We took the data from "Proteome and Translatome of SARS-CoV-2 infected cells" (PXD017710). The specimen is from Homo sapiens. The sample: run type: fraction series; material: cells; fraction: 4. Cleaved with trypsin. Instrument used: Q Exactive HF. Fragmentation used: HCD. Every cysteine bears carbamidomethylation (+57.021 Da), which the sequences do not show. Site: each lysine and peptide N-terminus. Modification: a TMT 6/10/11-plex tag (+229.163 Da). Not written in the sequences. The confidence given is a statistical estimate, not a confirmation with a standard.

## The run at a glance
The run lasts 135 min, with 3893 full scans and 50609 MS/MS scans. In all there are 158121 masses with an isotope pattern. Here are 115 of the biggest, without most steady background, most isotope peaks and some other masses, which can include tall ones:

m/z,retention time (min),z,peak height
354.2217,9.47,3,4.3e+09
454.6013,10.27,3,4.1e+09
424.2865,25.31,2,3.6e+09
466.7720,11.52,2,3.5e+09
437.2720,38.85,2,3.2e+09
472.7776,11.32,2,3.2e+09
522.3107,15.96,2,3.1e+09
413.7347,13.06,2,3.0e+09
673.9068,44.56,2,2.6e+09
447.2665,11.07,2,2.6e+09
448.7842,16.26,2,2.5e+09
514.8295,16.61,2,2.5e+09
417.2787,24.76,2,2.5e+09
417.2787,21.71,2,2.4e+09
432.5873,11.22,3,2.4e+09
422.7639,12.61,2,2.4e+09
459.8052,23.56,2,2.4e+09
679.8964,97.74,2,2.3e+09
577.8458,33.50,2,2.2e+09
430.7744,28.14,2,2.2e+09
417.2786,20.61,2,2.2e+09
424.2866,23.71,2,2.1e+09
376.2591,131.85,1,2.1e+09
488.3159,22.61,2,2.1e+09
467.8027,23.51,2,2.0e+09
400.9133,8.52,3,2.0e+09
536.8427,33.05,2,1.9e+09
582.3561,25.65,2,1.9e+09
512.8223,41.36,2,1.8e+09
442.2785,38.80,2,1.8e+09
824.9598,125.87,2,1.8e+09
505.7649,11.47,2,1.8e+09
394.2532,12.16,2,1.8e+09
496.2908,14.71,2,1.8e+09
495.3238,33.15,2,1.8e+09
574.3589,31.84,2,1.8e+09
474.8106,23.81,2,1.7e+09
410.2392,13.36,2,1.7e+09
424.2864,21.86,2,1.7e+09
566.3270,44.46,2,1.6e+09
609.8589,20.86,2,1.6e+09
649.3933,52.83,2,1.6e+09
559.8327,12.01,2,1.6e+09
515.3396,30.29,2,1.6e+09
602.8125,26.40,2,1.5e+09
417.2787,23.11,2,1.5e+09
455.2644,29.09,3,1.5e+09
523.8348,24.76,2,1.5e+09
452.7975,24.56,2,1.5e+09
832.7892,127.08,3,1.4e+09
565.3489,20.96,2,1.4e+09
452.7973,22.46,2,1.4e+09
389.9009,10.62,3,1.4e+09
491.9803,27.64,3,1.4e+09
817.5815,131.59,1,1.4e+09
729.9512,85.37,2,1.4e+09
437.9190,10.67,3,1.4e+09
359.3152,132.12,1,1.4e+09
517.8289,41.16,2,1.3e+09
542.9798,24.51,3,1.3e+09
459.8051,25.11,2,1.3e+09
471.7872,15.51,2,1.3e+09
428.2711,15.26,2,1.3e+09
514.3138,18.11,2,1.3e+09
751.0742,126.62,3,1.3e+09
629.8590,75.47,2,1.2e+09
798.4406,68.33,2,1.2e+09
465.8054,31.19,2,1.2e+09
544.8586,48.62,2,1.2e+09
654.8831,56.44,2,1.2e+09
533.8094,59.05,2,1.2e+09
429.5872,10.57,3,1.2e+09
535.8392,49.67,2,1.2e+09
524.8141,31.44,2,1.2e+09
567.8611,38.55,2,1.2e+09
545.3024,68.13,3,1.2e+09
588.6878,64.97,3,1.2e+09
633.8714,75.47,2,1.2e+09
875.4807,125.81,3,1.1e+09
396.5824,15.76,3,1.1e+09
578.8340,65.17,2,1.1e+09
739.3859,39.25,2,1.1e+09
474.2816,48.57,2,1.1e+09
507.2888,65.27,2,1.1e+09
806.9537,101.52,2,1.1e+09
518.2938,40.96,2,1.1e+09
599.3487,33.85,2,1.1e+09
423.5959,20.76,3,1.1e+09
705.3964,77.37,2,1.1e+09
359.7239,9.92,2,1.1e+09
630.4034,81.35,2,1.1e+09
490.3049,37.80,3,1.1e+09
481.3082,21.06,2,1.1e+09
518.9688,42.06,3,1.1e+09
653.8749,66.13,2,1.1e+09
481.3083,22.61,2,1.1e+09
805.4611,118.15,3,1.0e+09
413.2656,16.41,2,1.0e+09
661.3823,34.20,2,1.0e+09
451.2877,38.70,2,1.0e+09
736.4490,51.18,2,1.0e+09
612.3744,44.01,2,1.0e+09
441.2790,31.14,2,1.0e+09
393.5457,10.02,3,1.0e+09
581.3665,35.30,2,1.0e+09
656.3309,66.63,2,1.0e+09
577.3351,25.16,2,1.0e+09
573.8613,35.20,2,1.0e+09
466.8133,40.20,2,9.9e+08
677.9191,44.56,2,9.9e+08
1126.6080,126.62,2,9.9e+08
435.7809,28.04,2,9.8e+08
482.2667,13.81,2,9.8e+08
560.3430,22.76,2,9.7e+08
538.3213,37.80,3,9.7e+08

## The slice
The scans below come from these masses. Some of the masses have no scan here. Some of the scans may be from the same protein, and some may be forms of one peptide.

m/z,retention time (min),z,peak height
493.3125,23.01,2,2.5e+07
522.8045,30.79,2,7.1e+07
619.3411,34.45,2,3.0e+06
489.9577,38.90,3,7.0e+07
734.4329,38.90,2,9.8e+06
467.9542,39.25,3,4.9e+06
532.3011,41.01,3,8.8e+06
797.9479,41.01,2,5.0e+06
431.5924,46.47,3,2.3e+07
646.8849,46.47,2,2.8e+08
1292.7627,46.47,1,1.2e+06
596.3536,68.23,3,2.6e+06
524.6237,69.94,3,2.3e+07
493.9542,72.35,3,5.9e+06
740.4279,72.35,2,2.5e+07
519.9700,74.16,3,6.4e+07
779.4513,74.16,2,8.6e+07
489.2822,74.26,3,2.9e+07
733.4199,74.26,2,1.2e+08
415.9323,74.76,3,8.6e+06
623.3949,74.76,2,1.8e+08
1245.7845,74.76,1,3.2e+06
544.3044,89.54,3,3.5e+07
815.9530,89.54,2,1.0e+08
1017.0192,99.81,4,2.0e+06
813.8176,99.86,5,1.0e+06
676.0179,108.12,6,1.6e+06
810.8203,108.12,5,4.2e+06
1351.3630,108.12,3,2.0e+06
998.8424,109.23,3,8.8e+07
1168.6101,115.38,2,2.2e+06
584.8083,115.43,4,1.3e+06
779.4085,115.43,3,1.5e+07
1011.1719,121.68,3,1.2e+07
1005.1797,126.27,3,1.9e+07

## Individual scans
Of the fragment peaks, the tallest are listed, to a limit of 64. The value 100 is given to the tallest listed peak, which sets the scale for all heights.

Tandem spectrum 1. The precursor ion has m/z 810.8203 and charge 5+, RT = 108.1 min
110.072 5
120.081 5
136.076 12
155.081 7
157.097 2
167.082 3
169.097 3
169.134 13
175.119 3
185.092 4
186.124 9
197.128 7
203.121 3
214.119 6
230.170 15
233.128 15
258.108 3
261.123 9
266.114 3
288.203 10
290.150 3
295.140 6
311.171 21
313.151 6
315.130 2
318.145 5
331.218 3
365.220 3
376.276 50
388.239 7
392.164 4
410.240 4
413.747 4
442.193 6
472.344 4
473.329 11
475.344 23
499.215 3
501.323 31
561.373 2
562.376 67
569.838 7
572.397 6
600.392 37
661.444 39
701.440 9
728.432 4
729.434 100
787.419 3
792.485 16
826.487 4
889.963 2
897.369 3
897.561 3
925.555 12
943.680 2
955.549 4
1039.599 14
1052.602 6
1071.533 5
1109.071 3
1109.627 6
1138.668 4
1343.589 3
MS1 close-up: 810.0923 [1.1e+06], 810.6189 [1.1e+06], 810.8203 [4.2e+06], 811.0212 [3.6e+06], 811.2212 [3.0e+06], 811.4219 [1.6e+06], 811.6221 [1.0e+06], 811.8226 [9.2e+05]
Possible identities:
1) TGLVEPVNVVDNGDGTHTVTYTPSQEGPYMVSVK isolated at M+1 (confidence 0.95)
Interpreted peaks: 376.276 y1, 475.344 y2, 562.376 y3, 661.444 y4, 792.485 y5, 955.549 y6, 1052.602 y7, 1109.627 y8, 331.218 b1, 388.239 b2, 501.323 b3, 600.392 b4, 729.434 b5, 826.487 b6, 925.555 b7, 1039.599 b8, 1138.668 b9, 1109.071 b20-H2O²⁺, 473.329 a3, 572.397 a4, 701.440 a5, 897.561 a7, 155.081 int(GP), 157.097 int(PS-CO), 167.082 int(PS-H2O), 169.134 int(PV-CO), 185.092 int(PS), 186.124 int(VN-CO), 197.128 int(PV), 214.119 int(VN), 233.128 int(PY-CO), 258.108 int(QE), 261.123 int(PY), 295.140 int(PSQ-H2O), 311.171 int(PVN), 313.151 int(PSQ), 315.130 int(QEG), 318.145 int(GPY), 392.164 int(PYM), 410.240 int(PVNV), 442.193 int(PSQE), 499.215 int(PSQEG), 110.072 Imm-H, 136.076 Imm-Y, 230.170 intact tag

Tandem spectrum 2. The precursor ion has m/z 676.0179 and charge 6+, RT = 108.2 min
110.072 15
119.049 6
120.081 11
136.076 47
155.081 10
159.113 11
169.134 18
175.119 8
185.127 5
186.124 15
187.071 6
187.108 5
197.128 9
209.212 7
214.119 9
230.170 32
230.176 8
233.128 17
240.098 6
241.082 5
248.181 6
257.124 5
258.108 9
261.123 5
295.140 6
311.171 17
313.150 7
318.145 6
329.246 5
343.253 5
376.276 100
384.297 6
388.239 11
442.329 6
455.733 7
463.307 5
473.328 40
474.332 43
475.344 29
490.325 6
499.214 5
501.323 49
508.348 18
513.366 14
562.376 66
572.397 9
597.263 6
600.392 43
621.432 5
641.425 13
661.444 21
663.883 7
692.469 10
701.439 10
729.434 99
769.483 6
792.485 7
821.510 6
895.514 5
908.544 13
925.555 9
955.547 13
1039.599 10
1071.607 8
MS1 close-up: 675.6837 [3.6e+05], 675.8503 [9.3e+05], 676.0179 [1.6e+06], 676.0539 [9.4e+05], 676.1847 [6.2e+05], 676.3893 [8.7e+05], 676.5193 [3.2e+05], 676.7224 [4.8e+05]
Possible identities:
1) TGLVEPVNVVDNGDGTHTVTYTPSQEGPYMVSVK isolated at M+2 (confidence 0.85)
Interpreted peaks: 376.276 y1, 475.344 y2, 562.376 y3, 661.444 y4, 792.485 y5, 955.547 y6, 388.239 b2, 501.323 b3, 600.392 b4, 729.434 b5, 925.555 b7, 1039.599 b8, 473.328 a3, 572.397 a4, 701.439 a5, 155.081 int(GP), 159.113 int(VS-CO), 169.134 int(PV-CO), 186.124 int(VN-CO), 187.071 int(EG), 187.108 int(VS), 197.128 int(PV), 214.119 int(VN), 233.128 int(PY-CO), 240.098 int(QE-H2O), 258.108 int(QE), 261.123 int(PY), 295.140 int(PSQ-H2O), 311.171 int(PVN), 313.150 int(PSQ), 318.145 int(GPY), 499.214 int(PSQEG), 110.072 Imm-H, 136.076 Imm-Y, 230.170 intact tag

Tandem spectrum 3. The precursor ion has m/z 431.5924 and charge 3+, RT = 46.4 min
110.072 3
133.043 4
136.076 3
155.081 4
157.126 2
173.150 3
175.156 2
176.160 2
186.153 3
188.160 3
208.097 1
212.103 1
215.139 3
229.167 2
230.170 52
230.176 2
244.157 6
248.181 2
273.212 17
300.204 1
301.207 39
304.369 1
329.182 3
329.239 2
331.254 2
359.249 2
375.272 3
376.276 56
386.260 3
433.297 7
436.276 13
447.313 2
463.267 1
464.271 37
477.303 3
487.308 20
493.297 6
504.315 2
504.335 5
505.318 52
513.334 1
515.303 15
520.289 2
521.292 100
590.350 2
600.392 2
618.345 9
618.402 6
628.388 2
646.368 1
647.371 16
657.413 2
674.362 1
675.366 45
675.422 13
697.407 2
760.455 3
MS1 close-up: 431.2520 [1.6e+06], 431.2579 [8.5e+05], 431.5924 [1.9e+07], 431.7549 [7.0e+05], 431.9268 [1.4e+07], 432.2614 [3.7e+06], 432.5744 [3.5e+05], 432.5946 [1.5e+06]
Possible identities:
1) AYGPGLEK (confidence 0.99)
Interpreted peaks: 376.276 y1, 505.318 y2, 618.402 y3, 675.422 y4, 301.207 b1, 464.271 b2, 521.292 b3, 618.345 b4, 675.366 b5, 359.249 y1-NH3, 487.308 y2-H2O, 244.157 y2-H2O²⁺, 600.392 y3-H2O, 657.413 y4-H2O, 273.212 a1, 436.276 a2, 493.297 a3, 590.350 a4, 647.371 a5, 155.081 int(GP), 212.103 int(GPG), 136.076 Imm-Y, 230.170 intact tag

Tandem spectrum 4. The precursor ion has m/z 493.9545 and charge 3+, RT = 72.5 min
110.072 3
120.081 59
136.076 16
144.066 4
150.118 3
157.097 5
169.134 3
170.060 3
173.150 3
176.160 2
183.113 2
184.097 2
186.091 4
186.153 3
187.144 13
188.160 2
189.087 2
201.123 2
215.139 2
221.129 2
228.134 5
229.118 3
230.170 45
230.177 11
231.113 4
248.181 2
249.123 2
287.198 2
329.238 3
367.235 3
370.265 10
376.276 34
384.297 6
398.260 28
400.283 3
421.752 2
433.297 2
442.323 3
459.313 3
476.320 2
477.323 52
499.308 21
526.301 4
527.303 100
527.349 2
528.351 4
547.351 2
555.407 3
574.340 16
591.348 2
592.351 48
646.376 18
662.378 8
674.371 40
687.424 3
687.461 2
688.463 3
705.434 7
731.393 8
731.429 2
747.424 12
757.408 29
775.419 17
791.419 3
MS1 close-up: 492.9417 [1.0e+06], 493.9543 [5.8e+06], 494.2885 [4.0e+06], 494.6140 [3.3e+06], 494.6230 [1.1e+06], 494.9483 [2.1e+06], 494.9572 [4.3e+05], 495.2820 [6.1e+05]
Possible identities:
1) PAEFTIDTK (confidence 0.99)
Interpreted peaks: 376.276 y1, 477.323 y2, 592.351 y3, 705.434 y4, 398.260 b2, 527.303 b3, 674.371 b4, 775.419 b5, 459.313 y2-H2O, 574.340 y3-H2O, 687.424 y4-H2O, 757.408 b5-H2O, 370.265 a2, 499.308 a3, 646.376 a4, 747.424 a5, 187.144 int(TI-CO), 201.123 int(ID-CO), 215.139 int(TI), 221.129 int(FT-CO), 229.118 int(ID), 231.113 int(FT-H2O), 249.123 int(FT), 120.081 Imm-F, 230.170 intact tag

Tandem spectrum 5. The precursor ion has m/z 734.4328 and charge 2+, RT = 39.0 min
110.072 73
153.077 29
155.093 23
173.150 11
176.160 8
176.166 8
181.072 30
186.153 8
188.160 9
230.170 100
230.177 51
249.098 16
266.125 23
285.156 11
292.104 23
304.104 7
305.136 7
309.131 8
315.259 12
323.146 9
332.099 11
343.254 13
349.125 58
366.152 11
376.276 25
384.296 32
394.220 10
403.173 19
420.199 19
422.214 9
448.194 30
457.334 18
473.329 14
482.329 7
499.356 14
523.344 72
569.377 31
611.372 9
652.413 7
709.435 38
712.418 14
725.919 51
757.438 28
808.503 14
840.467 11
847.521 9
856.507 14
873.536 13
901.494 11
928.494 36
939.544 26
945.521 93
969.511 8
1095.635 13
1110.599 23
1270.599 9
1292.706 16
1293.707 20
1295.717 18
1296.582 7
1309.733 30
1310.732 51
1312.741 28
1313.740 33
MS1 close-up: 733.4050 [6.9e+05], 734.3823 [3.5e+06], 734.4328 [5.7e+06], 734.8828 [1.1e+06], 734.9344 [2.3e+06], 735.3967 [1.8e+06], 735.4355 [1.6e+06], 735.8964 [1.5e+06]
Possible identities:
1) IRETTDFK (confidence 0.99)
Interpreted peaks: 376.276 y1, 523.344 y2, 840.467 y5, 969.511 y6, 343.254 b1, 499.356 b2, 945.521 b6, 482.329 b2-NH3, 611.372 b3-NH3, 712.418 b4-NH3, 928.494 b6-NH3, 315.259 a1, 725.919 p-NH3²⁺, 230.170 intact tag

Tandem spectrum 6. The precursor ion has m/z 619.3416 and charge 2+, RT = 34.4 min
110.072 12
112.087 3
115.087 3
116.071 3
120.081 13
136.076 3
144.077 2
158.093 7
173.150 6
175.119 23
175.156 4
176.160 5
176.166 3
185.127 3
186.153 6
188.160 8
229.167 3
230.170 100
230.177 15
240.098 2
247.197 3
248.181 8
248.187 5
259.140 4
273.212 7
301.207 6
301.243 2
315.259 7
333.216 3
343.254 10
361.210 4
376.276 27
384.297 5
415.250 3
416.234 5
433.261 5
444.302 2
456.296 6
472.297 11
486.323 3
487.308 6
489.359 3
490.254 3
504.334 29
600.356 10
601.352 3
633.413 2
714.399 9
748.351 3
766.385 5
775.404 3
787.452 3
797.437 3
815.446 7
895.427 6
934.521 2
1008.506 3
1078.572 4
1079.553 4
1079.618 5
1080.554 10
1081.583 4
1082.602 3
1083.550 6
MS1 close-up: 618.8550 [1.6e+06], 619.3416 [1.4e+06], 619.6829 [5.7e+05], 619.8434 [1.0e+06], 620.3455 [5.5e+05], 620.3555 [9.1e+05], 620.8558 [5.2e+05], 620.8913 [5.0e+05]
Possible identities:
1) IQ[Deamidated]QNTFTR (confidence 0.99)
Interpreted peaks: 175.119 y1, 766.385 y6, 895.427 y7, 343.254 b1, 472.297 b2, 600.356 b3, 714.399 b4, 815.446 b5, 158.093 y1-NH3, 259.140 y2-NH3, 797.437 b5-H2O, 315.259 a1, 444.302 a2, 787.452 a5, 112.087 Imm-R-NH3, 120.081 Imm-F, 230.170 intact tag

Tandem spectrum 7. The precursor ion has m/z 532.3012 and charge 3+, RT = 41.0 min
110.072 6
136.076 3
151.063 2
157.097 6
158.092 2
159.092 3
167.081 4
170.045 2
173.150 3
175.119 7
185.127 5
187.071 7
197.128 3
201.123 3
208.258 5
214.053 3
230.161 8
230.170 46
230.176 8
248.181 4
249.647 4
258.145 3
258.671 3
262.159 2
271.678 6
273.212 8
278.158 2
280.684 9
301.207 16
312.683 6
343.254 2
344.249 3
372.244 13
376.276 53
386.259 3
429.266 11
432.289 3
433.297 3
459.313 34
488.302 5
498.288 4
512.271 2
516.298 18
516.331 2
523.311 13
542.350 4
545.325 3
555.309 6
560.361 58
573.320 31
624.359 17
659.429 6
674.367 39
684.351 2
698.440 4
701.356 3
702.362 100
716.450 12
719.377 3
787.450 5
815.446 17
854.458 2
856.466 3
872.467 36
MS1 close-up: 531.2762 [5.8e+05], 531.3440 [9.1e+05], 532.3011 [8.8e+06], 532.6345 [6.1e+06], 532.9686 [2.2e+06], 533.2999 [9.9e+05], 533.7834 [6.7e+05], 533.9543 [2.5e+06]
Possible identities:
1) AAGSGELGVTM[Oxidation]K (confidence 0.99)
Interpreted peaks: 376.276 y1, 523.311 y2, 262.159 y2²⁺, 624.359 y3, 312.683 y3²⁺, 301.207 b1, 372.244 b2, 429.266 b3, 516.298 b4, 573.320 b5, 702.362 b6, 815.446 b7, 872.467 b8, 459.313 y2-CH4SO, 230.161 y2-CH4SO²⁺, 560.361 y3-CH4SO, 280.684 y3-CH4SO²⁺, 659.429 y4-CH4SO, 716.450 y5-CH4SO, 498.288 b4-H2O, 555.309 b5-H2O, 684.351 b6-H2O, 854.458 b8-H2O, 273.212 a1, 344.249 a2, 488.302 a4, 545.325 a5, 674.367 a6, 787.450 a7, 157.097 int(GV), 187.071 int(GE), 201.123 int(VT), 258.145 int(GVT), 230.170 intact tag

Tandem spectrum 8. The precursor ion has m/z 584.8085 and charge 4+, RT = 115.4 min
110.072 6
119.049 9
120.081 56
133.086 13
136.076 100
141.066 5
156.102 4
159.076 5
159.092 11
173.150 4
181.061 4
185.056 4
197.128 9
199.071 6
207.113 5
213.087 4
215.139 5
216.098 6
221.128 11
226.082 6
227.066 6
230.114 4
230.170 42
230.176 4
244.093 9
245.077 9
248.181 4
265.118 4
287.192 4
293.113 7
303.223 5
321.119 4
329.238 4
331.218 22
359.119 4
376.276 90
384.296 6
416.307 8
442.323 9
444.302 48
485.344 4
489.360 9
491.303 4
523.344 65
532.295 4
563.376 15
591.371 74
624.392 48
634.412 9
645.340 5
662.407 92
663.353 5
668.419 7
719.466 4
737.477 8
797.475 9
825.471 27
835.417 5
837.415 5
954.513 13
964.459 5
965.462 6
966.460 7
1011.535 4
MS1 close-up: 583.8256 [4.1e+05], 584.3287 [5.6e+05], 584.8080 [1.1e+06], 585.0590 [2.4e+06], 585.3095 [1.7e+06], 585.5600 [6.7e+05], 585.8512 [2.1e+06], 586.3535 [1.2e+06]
Possible identities:
1) TLFAYEGTNEDELTFK (confidence 0.99)
Interpreted peaks: 376.276 y1, 523.344 y2, 624.392 y3, 737.477 y4, 331.218 b1, 444.302 b2, 591.371 b3, 662.407 b4, 825.471 b5, 954.513 b6, 1011.535 b7, 719.466 y4-H2O, 303.223 a1, 416.307 a2, 563.376 a3, 634.412 a4, 797.475 a5, 141.066 int(GT-H2O), 159.076 int(GT), 197.128 int(LT-H2O), 215.139 int(LT), 216.098 int(TN), 226.082 int(NE-H2O), 227.066 int(ED-H2O), 244.093 int(NE), 245.077 int(ED), 265.118 int(YE-CO), 293.113 int(YE), 359.119 int(NED), 120.081 Imm-F, 136.076 Imm-Y, 230.170 intact tag

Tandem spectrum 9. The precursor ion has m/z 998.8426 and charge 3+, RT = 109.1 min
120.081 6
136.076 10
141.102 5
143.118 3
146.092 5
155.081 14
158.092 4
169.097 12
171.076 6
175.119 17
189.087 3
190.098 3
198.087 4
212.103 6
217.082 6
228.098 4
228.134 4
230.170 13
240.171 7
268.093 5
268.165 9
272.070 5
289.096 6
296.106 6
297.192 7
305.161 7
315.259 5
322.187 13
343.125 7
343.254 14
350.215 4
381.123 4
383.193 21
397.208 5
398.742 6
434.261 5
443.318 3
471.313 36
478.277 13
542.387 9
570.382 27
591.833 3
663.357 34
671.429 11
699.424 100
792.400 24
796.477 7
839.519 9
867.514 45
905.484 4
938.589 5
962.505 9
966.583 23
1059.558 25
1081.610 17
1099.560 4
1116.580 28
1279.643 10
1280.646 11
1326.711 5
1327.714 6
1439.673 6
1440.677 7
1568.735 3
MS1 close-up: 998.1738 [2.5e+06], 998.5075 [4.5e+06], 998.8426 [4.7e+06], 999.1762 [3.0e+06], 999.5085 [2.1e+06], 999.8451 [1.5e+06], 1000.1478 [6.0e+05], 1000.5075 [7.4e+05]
Possible identities: unidentified
A peptide near this m/z would explain some peaks: LQVEPAVDTSGVQCYGPGIEGQGVFR (3+), giving 175.119 y1, 322.187 y2, 471.313 b2, 478.277 y4, 570.382 b3, 663.357 y6, 699.424 b4, 792.400 y7, 796.477 b5, 867.514 b6, 905.484 y8, 962.505 y9, 966.583 b7, 1059.558 y10, 1081.610 b8, 1116.580 y11, 1279.643 y12, 1326.711 b11, 1439.673 y13

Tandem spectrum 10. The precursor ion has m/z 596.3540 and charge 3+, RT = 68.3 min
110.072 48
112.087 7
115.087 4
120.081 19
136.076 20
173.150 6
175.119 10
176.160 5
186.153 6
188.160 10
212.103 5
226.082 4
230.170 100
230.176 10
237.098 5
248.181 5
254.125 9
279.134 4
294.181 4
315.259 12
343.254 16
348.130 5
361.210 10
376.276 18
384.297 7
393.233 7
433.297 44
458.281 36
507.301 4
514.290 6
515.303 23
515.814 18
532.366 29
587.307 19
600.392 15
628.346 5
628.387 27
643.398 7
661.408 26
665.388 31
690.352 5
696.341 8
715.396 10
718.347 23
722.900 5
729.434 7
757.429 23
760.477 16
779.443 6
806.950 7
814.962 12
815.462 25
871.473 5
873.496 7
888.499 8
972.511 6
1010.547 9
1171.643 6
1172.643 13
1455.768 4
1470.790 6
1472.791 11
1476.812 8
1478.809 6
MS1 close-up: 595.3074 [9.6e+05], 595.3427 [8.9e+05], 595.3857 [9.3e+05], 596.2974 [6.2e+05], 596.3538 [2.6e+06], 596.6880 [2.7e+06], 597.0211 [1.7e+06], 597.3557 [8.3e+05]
Possible identities:
1) LN[Deamidated]GLENRVEVGK (confidence 0.99)
Interpreted peaks: 376.276 y1, 433.297 y2, 532.366 y3, 661.408 y4, 760.477 y5, 515.814 y7²⁺, 665.388 y10²⁺, 722.900 y11²⁺, 343.254 b1, 458.281 b2, 515.303 b3, 628.387 b4, 757.429 b5, 871.473 b6, 514.290 b7²⁺, 628.346 b9²⁺, 643.398 y4-H2O, 507.301 y7-NH3²⁺, 1010.547 b7-NH3, 315.259 a1, 600.392 a4, 729.434 a5, 112.087 Imm-R-NH3, 230.170 intact tag

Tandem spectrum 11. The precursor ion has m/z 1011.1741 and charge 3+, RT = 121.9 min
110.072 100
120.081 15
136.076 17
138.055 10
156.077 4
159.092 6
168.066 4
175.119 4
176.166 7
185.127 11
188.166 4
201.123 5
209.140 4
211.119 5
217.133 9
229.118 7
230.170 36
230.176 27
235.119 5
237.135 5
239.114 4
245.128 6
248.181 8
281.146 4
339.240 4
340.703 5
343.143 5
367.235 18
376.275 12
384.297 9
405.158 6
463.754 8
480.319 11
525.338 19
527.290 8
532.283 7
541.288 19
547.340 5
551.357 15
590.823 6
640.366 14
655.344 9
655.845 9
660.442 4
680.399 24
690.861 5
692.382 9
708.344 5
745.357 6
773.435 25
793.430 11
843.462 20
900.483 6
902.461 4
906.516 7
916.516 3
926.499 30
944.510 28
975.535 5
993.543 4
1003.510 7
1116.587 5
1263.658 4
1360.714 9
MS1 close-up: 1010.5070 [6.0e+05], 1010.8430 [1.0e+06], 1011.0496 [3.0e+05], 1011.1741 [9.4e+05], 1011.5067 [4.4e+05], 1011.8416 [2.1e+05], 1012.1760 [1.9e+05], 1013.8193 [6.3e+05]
Possible identities:
1) FTVDTISAGQ[Deamidated]GDVM[Oxidation]VFVEDPEGNK isolated at M+1 (confidence 0.80)
Interpreted peaks: 376.275 y1, 547.340 y3, 773.435 y5, 1116.587 y8, 1263.658 y9, 692.382 b4, 793.430 b5, 906.516 b6, 993.543 b7, 975.535 b7-H2O, 120.081 Imm-F, 230.170 intact tag

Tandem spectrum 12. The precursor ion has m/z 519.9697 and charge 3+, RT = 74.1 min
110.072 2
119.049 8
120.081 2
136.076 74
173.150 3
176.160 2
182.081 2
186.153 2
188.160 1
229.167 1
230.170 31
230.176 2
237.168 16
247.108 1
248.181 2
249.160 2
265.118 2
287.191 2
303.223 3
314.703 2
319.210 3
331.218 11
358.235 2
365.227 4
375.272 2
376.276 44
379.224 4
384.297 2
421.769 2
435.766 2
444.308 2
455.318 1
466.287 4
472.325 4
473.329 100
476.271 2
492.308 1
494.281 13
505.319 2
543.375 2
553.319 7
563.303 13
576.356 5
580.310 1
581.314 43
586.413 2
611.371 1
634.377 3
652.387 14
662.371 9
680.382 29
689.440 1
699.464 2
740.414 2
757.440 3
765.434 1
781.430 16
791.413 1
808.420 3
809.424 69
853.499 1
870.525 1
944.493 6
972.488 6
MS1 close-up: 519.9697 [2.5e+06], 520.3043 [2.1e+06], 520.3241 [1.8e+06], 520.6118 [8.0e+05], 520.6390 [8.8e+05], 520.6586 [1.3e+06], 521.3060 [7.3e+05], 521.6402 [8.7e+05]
Possible identities:
1) TYSVEYLPK (confidence 0.99)
Interpreted peaks: 376.276 y1, 473.329 y2, 237.168 y2²⁺, 586.413 y3, 331.218 b1, 494.281 b2, 581.314 b3, 680.382 b4, 809.424 b5, 972.488 b6, 455.318 y2-H2O, 476.271 b2-H2O, 563.303 b3-H2O, 662.371 b4-H2O, 791.413 b5-H2O, 303.223 a1, 466.287 a2, 553.319 a3, 652.387 a4, 781.430 a5, 944.493 a6, 136.076 Imm-Y, 230.170 intact tag

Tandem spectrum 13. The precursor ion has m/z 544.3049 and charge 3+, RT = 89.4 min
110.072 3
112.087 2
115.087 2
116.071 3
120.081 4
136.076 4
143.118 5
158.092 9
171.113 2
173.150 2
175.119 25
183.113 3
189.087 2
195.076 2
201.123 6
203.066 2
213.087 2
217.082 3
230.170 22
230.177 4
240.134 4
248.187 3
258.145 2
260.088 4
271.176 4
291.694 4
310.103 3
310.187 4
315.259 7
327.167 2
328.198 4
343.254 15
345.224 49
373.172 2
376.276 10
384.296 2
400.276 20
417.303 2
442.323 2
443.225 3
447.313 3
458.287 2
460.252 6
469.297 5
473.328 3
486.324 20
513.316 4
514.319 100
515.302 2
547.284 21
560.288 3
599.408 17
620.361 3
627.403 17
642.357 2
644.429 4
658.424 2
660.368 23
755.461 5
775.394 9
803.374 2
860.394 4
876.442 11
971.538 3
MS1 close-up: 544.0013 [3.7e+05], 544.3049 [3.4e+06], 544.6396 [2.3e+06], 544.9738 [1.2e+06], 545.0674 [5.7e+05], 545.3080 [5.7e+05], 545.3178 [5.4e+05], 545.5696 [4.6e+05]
Possible identities:
1) IGNLQTDLSDGLR (confidence 0.99)
Interpreted peaks: 175.119 y1, 345.224 y3, 460.252 y4, 547.284 y5, 660.368 y6, 775.394 y7, 876.442 y8, 343.254 b1, 400.276 b2, 514.319 b3, 627.403 b4, 755.461 b5, 971.538 b7, 158.092 y1-NH3, 271.176 y2-NH3, 328.198 y3-NH3, 443.225 y4-NH3, 642.357 y6-H2O, 315.259 a1, 486.324 a3, 599.408 a4, 143.118 int(GL-CO), 171.113 int(GL), 183.113 int(LS-H2O), 189.087 int(TD-CO), 201.123 int(LS), 203.066 int(SD), 217.082 int(TD), 260.088 int(SDG), 373.172 int(LSDG), 112.087 Imm-R-NH3, 230.170 intact tag

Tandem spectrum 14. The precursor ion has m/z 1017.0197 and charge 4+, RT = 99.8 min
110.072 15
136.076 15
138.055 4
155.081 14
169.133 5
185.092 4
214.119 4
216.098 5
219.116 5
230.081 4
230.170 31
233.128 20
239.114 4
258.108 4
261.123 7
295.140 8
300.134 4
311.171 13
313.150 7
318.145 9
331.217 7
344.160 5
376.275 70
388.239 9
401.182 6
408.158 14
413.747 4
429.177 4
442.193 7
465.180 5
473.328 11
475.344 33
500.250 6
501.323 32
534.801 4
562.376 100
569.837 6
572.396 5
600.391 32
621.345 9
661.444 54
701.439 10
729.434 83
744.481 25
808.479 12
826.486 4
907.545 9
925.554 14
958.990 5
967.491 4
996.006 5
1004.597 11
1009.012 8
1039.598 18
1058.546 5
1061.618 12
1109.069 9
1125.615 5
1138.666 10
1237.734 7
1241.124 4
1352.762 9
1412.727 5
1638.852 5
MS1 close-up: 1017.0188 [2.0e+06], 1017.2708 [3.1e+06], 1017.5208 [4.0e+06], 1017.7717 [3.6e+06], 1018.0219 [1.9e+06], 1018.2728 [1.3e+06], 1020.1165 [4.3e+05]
Possible identities:
1) TGLVEPVNVVDNGDGTHTVTYTPSQEGPYM[Oxidation]VSVK (confidence 0.99)
Interpreted peaks: 376.275 y1, 475.344 y2, 562.376 y3, 661.444 y4, 808.479 y5, 534.801 y7²⁺, 1125.615 y8, 331.217 b1, 388.239 b2, 501.323 b3, 600.391 b4, 729.434 b5, 826.486 b6, 925.554 b7, 1039.598 b8, 1138.666 b9, 1237.734 b10, 1352.762 b11, 1638.852 b14, 967.491 b17²⁺, 744.481 y5-CH4SO, 1004.597 y7-CH4SO, 1061.618 y8-CH4SO, 907.545 b7-H2O, 1009.012 b18-H2O²⁺, 1058.546 b19-H2O²⁺, 1109.069 b20-H2O²⁺, 1241.124 b22-H2O²⁺, 473.328 a3, 572.396 a4, 701.439 a5, 155.081 int(GP), 185.092 int(PS), 214.119 int(VN), 216.098 int(SQ), 233.128 int(PY-CO), 239.114 int(TH), 258.108 int(QE), 261.123 int(PY), 295.140 int(PSQ-H2O), 311.171 int(PVN), 313.150 int(PSQ), 318.145 int(GPY), 408.158 int(PYM[Oxidation]), 442.193 int(PSQE), 465.180 int(GPYM[Oxidation]), 110.072 Imm-H, 136.076 Imm-Y, 230.170 intact tag

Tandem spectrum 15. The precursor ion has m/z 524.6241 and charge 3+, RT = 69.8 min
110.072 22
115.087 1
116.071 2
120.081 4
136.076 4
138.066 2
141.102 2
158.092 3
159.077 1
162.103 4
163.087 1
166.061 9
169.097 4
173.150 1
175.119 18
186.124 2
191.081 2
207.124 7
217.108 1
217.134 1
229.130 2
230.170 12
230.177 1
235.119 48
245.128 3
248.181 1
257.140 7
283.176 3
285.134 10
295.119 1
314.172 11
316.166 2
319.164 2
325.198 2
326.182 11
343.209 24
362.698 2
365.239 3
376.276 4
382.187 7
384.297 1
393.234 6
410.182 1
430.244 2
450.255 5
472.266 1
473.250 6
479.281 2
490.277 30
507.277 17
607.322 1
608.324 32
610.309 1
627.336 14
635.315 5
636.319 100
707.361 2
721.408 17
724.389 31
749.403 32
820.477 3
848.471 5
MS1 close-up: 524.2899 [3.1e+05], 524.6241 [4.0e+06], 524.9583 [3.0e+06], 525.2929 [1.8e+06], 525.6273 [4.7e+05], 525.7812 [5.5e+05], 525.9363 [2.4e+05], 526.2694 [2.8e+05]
Possible identities:
1) YGGELVPHFPAR (confidence 0.99)
Interpreted peaks: 175.119 y1, 343.209 y3, 490.277 y4, 627.336 y5, 314.172 y5²⁺, 724.389 y6, 362.698 y6²⁺, 393.234 b1, 450.255 b2, 507.277 b3, 636.319 b4, 749.403 b5, 848.471 b6, 158.092 y1-NH3, 229.130 y2-NH3, 325.198 y3-H2O, 326.182 y3-NH3, 472.266 y4-H2O, 473.250 y4-NH3, 610.309 y5-NH3, 707.361 y6-NH3, 365.239 a1, 479.281 a3, 608.324 a4, 721.408 a5, 820.477 a6, 141.102 int(PA-CO), 169.097 int(PA), 207.124 int(PH-CO), 217.134 int(FP-CO), 235.119 int(PH), 245.128 int(FP), 257.140 int(HF-CO), 285.134 int(HF), 316.166 int(FPA), 382.187 int(PHF), 110.072 Imm-H, 120.081 Imm-F, 136.076 Imm-Y, 230.170 intact tag

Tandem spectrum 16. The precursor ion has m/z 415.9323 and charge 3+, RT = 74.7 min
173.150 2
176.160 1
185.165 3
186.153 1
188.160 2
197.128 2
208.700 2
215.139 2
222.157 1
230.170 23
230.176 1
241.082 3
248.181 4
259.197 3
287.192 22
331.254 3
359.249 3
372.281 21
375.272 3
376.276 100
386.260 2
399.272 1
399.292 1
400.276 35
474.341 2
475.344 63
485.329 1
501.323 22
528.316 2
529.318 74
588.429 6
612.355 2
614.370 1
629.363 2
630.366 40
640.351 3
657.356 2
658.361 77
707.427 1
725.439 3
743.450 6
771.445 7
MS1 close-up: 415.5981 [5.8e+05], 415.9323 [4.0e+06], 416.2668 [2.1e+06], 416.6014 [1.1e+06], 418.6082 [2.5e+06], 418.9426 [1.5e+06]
Possible identities:
1) GLEELVK (confidence 0.99)
Interpreted peaks: 376.276 y1, 475.344 y2, 588.429 y3, 287.192 b1, 400.276 b2, 529.318 b3, 658.361 b4, 771.445 b5, 359.249 y1-NH3, 640.351 b4-H2O, 259.197 a1, 372.281 a2, 501.323 a3, 630.366 a4, 743.450 a5, 230.170 intact tag

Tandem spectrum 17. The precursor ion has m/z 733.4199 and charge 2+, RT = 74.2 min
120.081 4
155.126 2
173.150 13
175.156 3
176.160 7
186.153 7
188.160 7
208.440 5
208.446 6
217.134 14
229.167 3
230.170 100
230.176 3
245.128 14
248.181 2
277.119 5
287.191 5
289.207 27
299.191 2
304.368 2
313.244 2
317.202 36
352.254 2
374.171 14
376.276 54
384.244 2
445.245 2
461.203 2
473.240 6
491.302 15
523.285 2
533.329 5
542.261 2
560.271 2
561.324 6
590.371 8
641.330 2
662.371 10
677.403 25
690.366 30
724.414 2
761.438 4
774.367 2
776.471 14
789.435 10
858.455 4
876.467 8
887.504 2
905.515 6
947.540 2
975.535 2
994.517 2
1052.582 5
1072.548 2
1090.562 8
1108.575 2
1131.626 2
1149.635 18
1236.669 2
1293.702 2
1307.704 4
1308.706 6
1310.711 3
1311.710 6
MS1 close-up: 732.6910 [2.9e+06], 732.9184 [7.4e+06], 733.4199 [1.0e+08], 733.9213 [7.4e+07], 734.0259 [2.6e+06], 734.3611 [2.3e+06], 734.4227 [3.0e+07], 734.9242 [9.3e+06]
Possible identities:
1) SPFEVSVDK (confidence 0.99)
Interpreted peaks: 376.276 y1, 491.302 y2, 590.371 y3, 677.403 y4, 776.471 y5, 905.515 y6, 1052.582 y7, 1149.635 y8, 317.202 b1, 561.324 b3, 690.366 b4, 789.435 b5, 876.467 b6, 975.535 b7, 1090.562 b8, 887.504 y6-H2O, 1131.626 y8-H2O, 858.455 b6-H2O, 1072.548 b8-H2O, 289.207 a1, 533.329 a3, 662.371 a4, 761.438 a5, 947.540 a7, 724.414 p-H2O²⁺, 217.134 int(PF-CO), 245.128 int(PF), 277.119 int(FE), 374.171 int(PFE), 473.240 int(PFEV), 560.271 int(PFEVS), 120.081 Imm-F, 230.170 intact tag

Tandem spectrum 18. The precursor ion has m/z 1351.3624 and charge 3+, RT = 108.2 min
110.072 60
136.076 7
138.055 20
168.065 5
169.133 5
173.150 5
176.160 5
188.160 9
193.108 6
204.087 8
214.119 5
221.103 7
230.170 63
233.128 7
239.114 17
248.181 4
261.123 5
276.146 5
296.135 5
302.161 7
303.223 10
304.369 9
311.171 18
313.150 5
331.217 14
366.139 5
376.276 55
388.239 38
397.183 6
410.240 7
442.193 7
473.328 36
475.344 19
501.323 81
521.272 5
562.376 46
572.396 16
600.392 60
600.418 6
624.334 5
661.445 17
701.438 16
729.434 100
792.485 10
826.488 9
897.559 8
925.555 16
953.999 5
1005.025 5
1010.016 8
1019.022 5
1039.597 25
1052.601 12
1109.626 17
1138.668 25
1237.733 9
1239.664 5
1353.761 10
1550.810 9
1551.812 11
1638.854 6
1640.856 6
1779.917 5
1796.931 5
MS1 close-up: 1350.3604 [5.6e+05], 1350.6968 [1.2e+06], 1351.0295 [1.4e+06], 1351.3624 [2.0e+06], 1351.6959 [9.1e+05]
Possible identities:
1) TGLVEPVNVVDNGDGTHTVTYTPSQEGPYMVSVK isolated at M+3 (confidence 0.99)
Interpreted peaks: 376.276 y1, 475.344 y2, 562.376 y3, 661.445 y4, 792.485 y5, 1052.601 y7, 1109.626 y8, 1550.810 y12, 331.217 b1, 388.239 b2, 501.323 b3, 600.392 b4, 729.434 b5, 826.488 b6, 925.555 b7, 1039.597 b8, 1138.668 b9, 1237.733 b10, 1638.854 b14, 1796.931 b16, 303.223 a1, 473.328 a3, 572.396 a4, 701.438 a5, 897.559 a7, 214.119 int(VN), 221.103 int(TH-H2O), 233.128 int(PY-CO), 239.114 int(TH), 261.123 int(PY), 296.135 int(GTH), 311.171 int(PVN), 313.150 int(PSQ), 397.183 int(GTHT), 410.240 int(PVNV), 442.193 int(PSQE), 624.334 int(PVNVVD), 110.072 Imm-H, 136.076 Imm-Y, 230.170 intact tag, 1551.812 y12+i

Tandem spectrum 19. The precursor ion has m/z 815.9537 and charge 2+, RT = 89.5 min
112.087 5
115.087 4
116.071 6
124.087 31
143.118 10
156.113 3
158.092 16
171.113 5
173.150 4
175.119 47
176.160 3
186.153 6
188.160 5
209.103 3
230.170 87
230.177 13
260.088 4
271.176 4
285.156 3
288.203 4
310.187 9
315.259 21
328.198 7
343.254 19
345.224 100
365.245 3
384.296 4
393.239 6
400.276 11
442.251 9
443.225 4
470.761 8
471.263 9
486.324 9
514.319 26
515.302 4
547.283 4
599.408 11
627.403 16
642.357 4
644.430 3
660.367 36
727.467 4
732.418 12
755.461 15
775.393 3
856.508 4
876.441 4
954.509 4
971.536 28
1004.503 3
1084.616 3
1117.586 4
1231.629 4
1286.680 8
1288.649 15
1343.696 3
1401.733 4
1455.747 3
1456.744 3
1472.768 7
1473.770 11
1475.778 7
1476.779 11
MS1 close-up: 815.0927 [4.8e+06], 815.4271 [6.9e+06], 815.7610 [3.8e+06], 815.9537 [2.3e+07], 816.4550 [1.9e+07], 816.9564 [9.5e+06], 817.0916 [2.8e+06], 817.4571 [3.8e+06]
The same neutral mass as scan 13, in a different charge state and at about the same time. Shared peaks include that scan's b5, b7, y1, y3, y5, y6, y7 and y8.
Possible identities:
1) IGNLQTDLSDGLR (confidence 0.99)
Interpreted peaks: 175.119 y1, 288.203 y2, 345.224 y3, 547.283 y5, 660.367 y6, 775.393 y7, 876.441 y8, 1004.503 y9, 1117.586 y10, 1231.629 y11, 1288.649 y12, 343.254 b1, 400.276 b2, 514.319 b3, 627.403 b4, 755.461 b5, 856.508 b6, 971.536 b7, 1084.616 b8, 1286.680 b10, 1343.696 b11, 158.092 y1-NH3, 271.176 y2-NH3, 328.198 y3-NH3, 443.225 y4-NH3, 642.357 y6-H2O, 954.509 b7-NH3, 315.259 a1, 486.324 a3, 599.408 a4, 727.467 a5, 143.118 int(GL-CO), 171.113 int(GL), 260.088 int(SDG), 285.156 int(GNL), 112.087 Imm-R-NH3, 230.170 intact tag

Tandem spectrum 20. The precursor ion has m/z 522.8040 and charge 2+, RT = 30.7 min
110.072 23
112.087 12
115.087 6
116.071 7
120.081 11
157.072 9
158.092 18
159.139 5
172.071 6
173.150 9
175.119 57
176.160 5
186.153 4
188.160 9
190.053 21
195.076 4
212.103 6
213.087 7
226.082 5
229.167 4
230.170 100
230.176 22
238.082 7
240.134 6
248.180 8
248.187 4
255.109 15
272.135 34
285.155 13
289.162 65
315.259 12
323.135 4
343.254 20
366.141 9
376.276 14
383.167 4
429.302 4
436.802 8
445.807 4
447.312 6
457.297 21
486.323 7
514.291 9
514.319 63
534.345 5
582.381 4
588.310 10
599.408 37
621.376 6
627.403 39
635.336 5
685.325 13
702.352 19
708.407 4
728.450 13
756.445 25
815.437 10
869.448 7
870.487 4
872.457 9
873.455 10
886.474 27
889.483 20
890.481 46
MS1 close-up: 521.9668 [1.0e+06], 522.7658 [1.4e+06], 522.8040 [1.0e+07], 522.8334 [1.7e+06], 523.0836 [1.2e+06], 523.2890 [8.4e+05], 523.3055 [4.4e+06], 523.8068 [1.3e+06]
Possible identities:
1) LNGLENR (confidence 0.99)
Interpreted peaks: 175.119 y1, 289.162 y2, 588.310 y5, 702.352 y6, 343.254 b1, 457.297 b2, 514.319 b3, 627.403 b4, 756.445 b5, 870.487 b6, 158.092 y1-NH3, 272.135 y2-NH3, 685.325 y6-NH3, 315.259 a1, 429.302 a2, 486.323 a3, 599.408 a4, 728.450 a5, 514.291 p-NH3²⁺, 172.071 int(NG), 285.155 int(NGL), 112.087 Imm-R-NH3, 230.170 intact tag

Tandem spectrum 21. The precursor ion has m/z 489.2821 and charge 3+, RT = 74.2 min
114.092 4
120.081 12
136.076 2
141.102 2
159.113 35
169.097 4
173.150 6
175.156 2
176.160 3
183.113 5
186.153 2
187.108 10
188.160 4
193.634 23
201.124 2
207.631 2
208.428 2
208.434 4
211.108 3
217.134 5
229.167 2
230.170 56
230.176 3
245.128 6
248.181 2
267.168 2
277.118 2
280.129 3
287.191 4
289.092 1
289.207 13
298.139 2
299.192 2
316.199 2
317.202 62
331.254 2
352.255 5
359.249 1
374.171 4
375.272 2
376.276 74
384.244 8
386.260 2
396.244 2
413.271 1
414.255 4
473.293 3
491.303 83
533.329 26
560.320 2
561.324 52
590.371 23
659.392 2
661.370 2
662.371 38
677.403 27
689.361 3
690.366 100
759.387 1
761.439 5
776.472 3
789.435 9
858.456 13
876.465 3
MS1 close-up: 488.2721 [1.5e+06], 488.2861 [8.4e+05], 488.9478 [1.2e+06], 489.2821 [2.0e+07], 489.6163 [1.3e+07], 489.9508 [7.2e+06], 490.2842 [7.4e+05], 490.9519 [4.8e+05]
The same neutral mass as scan 17, in a different charge state and at about the same time. Shared peaks include that scan's b4, b5, b6, y1, y2, y3, y4 and y5.
Possible identities:
1) SPFEVSVDK (confidence 0.99)
Interpreted peaks: 376.276 y1, 491.303 y2, 590.371 y3, 677.403 y4, 776.472 y5, 317.202 b1, 414.255 b2, 561.324 b3, 690.366 b4, 789.435 b5, 876.465 b6, 359.249 y1-NH3, 473.293 y2-H2O, 659.392 y4-H2O, 396.244 b2-H2O, 858.456 b6-H2O, 289.207 a1, 386.260 a2, 533.329 a3, 662.371 a4, 761.439 a5, 159.113 int(VS-CO), 169.097 int(VS-H2O), 187.108 int(VS), 217.134 int(PF-CO), 245.128 int(PF), 277.118 int(FE), 374.171 int(PFE), 120.081 Imm-F, 230.170 intact tag

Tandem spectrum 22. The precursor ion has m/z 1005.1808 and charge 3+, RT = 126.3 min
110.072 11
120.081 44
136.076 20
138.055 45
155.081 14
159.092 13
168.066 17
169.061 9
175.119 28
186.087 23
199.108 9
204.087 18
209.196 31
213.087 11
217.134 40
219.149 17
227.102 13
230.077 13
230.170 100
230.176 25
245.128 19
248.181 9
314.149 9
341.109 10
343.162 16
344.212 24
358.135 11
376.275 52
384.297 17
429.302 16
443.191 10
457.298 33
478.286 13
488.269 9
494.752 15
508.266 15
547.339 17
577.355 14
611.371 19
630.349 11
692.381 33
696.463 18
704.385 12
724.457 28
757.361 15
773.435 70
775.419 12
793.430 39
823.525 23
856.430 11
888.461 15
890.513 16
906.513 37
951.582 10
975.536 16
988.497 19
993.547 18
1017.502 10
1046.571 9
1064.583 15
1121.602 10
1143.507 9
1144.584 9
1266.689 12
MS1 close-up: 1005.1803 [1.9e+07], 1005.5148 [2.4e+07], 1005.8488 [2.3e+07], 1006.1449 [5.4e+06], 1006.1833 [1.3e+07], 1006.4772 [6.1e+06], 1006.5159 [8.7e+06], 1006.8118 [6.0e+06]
Possible identities:
1) FTVDTISAGQGDVMVFVEDPEGNK (confidence 0.99)
Interpreted peaks: 376.275 y1, 547.339 y3, 773.435 y5, 888.461 y6, 1017.502 y7, 478.286 b2, 577.355 b3, 692.381 b4, 793.430 b5, 906.513 b6, 993.547 b7, 1064.583 b8, 1121.602 b9, 775.419 b5-H2O, 975.536 b7-H2O, 1046.571 b8-H2O, 358.135 int(GQGD), 120.081 Imm-F, 230.170 intact tag

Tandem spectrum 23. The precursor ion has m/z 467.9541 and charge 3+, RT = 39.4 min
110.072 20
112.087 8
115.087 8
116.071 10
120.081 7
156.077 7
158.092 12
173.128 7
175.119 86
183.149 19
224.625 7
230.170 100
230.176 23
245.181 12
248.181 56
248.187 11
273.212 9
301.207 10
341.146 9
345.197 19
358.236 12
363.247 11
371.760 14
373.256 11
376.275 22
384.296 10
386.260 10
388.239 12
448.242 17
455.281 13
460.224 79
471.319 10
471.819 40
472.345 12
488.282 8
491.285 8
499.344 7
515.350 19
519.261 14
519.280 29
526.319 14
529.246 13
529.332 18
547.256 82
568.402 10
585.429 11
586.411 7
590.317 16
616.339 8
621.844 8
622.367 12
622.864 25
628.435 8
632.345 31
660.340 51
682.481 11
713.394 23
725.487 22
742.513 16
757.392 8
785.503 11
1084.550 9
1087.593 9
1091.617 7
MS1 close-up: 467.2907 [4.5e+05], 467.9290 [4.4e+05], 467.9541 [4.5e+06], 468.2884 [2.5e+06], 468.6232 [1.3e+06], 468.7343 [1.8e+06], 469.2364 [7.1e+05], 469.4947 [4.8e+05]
Possible identities:
1) DDSLPIKR (confidence 0.99)
Interpreted peaks: 175.119 y1, 742.513 y4, 371.760 y4²⁺, 471.819 y6²⁺, 529.332 y7²⁺, 345.197 b1, 460.224 b2, 547.256 b3, 660.340 b4, 757.392 b5, 158.092 y1-NH3, 515.350 y2-NH3, 628.435 y3-NH3, 725.487 y4-NH3, 363.247 y4-NH3²⁺, 529.246 b3-H2O, 519.261 a3, 632.345 a4, 568.402 int(PIK), 112.087 Imm-R-NH3, 230.170 intact tag

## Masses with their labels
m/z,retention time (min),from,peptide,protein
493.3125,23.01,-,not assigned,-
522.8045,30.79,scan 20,LNGLENR,FLNB
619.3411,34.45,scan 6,IQ[Deamidated]QNTFTR,FLNB (or a close relative)
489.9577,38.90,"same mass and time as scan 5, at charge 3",IRETTDFK,FLNB
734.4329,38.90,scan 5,IRETTDFK,FLNB
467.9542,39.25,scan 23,DDSLPIKR,CD2AP
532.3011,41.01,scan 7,AAGSGELGVTM[Oxidation]K,FLNB
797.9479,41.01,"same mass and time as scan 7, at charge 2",AAGSGELGVTM[Oxidation]K,FLNB
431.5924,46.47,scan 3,AYGPGLEK,FLNB
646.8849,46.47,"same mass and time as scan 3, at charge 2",AYGPGLEK,FLNB
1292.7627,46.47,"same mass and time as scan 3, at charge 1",AYGPGLEK,FLNB
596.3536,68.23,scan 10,LN[Deamidated]GLENRVEVGK,FLNB
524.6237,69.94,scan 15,YGGELVPHFPAR,FLNB
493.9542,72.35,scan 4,PAEFTIDTK,FLNB
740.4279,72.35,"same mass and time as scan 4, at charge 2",PAEFTIDTK,FLNB
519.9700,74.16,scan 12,TYSVEYLPK,FLNB
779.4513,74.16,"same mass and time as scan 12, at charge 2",TYSVEYLPK,FLNB
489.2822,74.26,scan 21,SPFEVSVDK,FLNB
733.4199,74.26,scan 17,SPFEVSVDK,FLNB
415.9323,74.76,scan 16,GLEELVK,FLNB
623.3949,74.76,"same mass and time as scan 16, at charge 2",GLEELVK,FLNB
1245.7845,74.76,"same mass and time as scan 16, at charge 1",GLEELVK,FLNB
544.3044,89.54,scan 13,IGNLQTDLSDGLR,FLNB
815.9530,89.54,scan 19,IGNLQTDLSDGLR,FLNB
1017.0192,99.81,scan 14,TGLVEPVNVVDNGDGTHTVTYTPSQEGPYM[Oxidation]VSVK,a variant or close relative of FLNB
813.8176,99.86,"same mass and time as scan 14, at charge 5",TGLVEPVNVVDNGDGTHTVTYTPSQEGPYM[Oxidation]VSVK,a variant or close relative of FLNB
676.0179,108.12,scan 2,TGLVEPVNVVDNGDGTHTVTYTPSQEGPYMVSVK isolated at M+2,a variant or close relative of FLNB
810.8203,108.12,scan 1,TGLVEPVNVVDNGDGTHTVTYTPSQEGPYMVSVK isolated at M+1,a variant or close relative of FLNB
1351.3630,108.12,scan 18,TGLVEPVNVVDNGDGTHTVTYTPSQEGPYMVSVK isolated at M+3,a variant or close relative of FLNB
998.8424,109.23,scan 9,not assigned,-
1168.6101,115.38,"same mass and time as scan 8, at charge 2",TLFAYEGTNEDELTFK,CD2AP
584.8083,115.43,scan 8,TLFAYEGTNEDELTFK,CD2AP
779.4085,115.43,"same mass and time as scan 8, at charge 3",TLFAYEGTNEDELTFK,CD2AP
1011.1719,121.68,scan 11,FTVDTISAGQ[Deamidated]GDVM[Oxidation]VFVEDPEGNK isolated at M+1 (uncertain),"FLNB, if the peptide is right"
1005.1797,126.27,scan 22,FTVDTISAGQGDVMVFVEDPEGNK,FLNB

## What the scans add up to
- Scans 1, 2, 3, 4, 5, 6, 7, 10, 12, 13, 14, 15, 16, 17, 18, 19, 20, 21 and 22: 14 peptides of Filamin-B (FLNB, O75369) or of its close relatives. Scan 11 may belong here too.
- Scans 8 and 23: 2 peptides of CD2-associated protein (CD2AP, Q9Y5K6). These scans cover residues 65-72 and 276-291 of its 639 residues.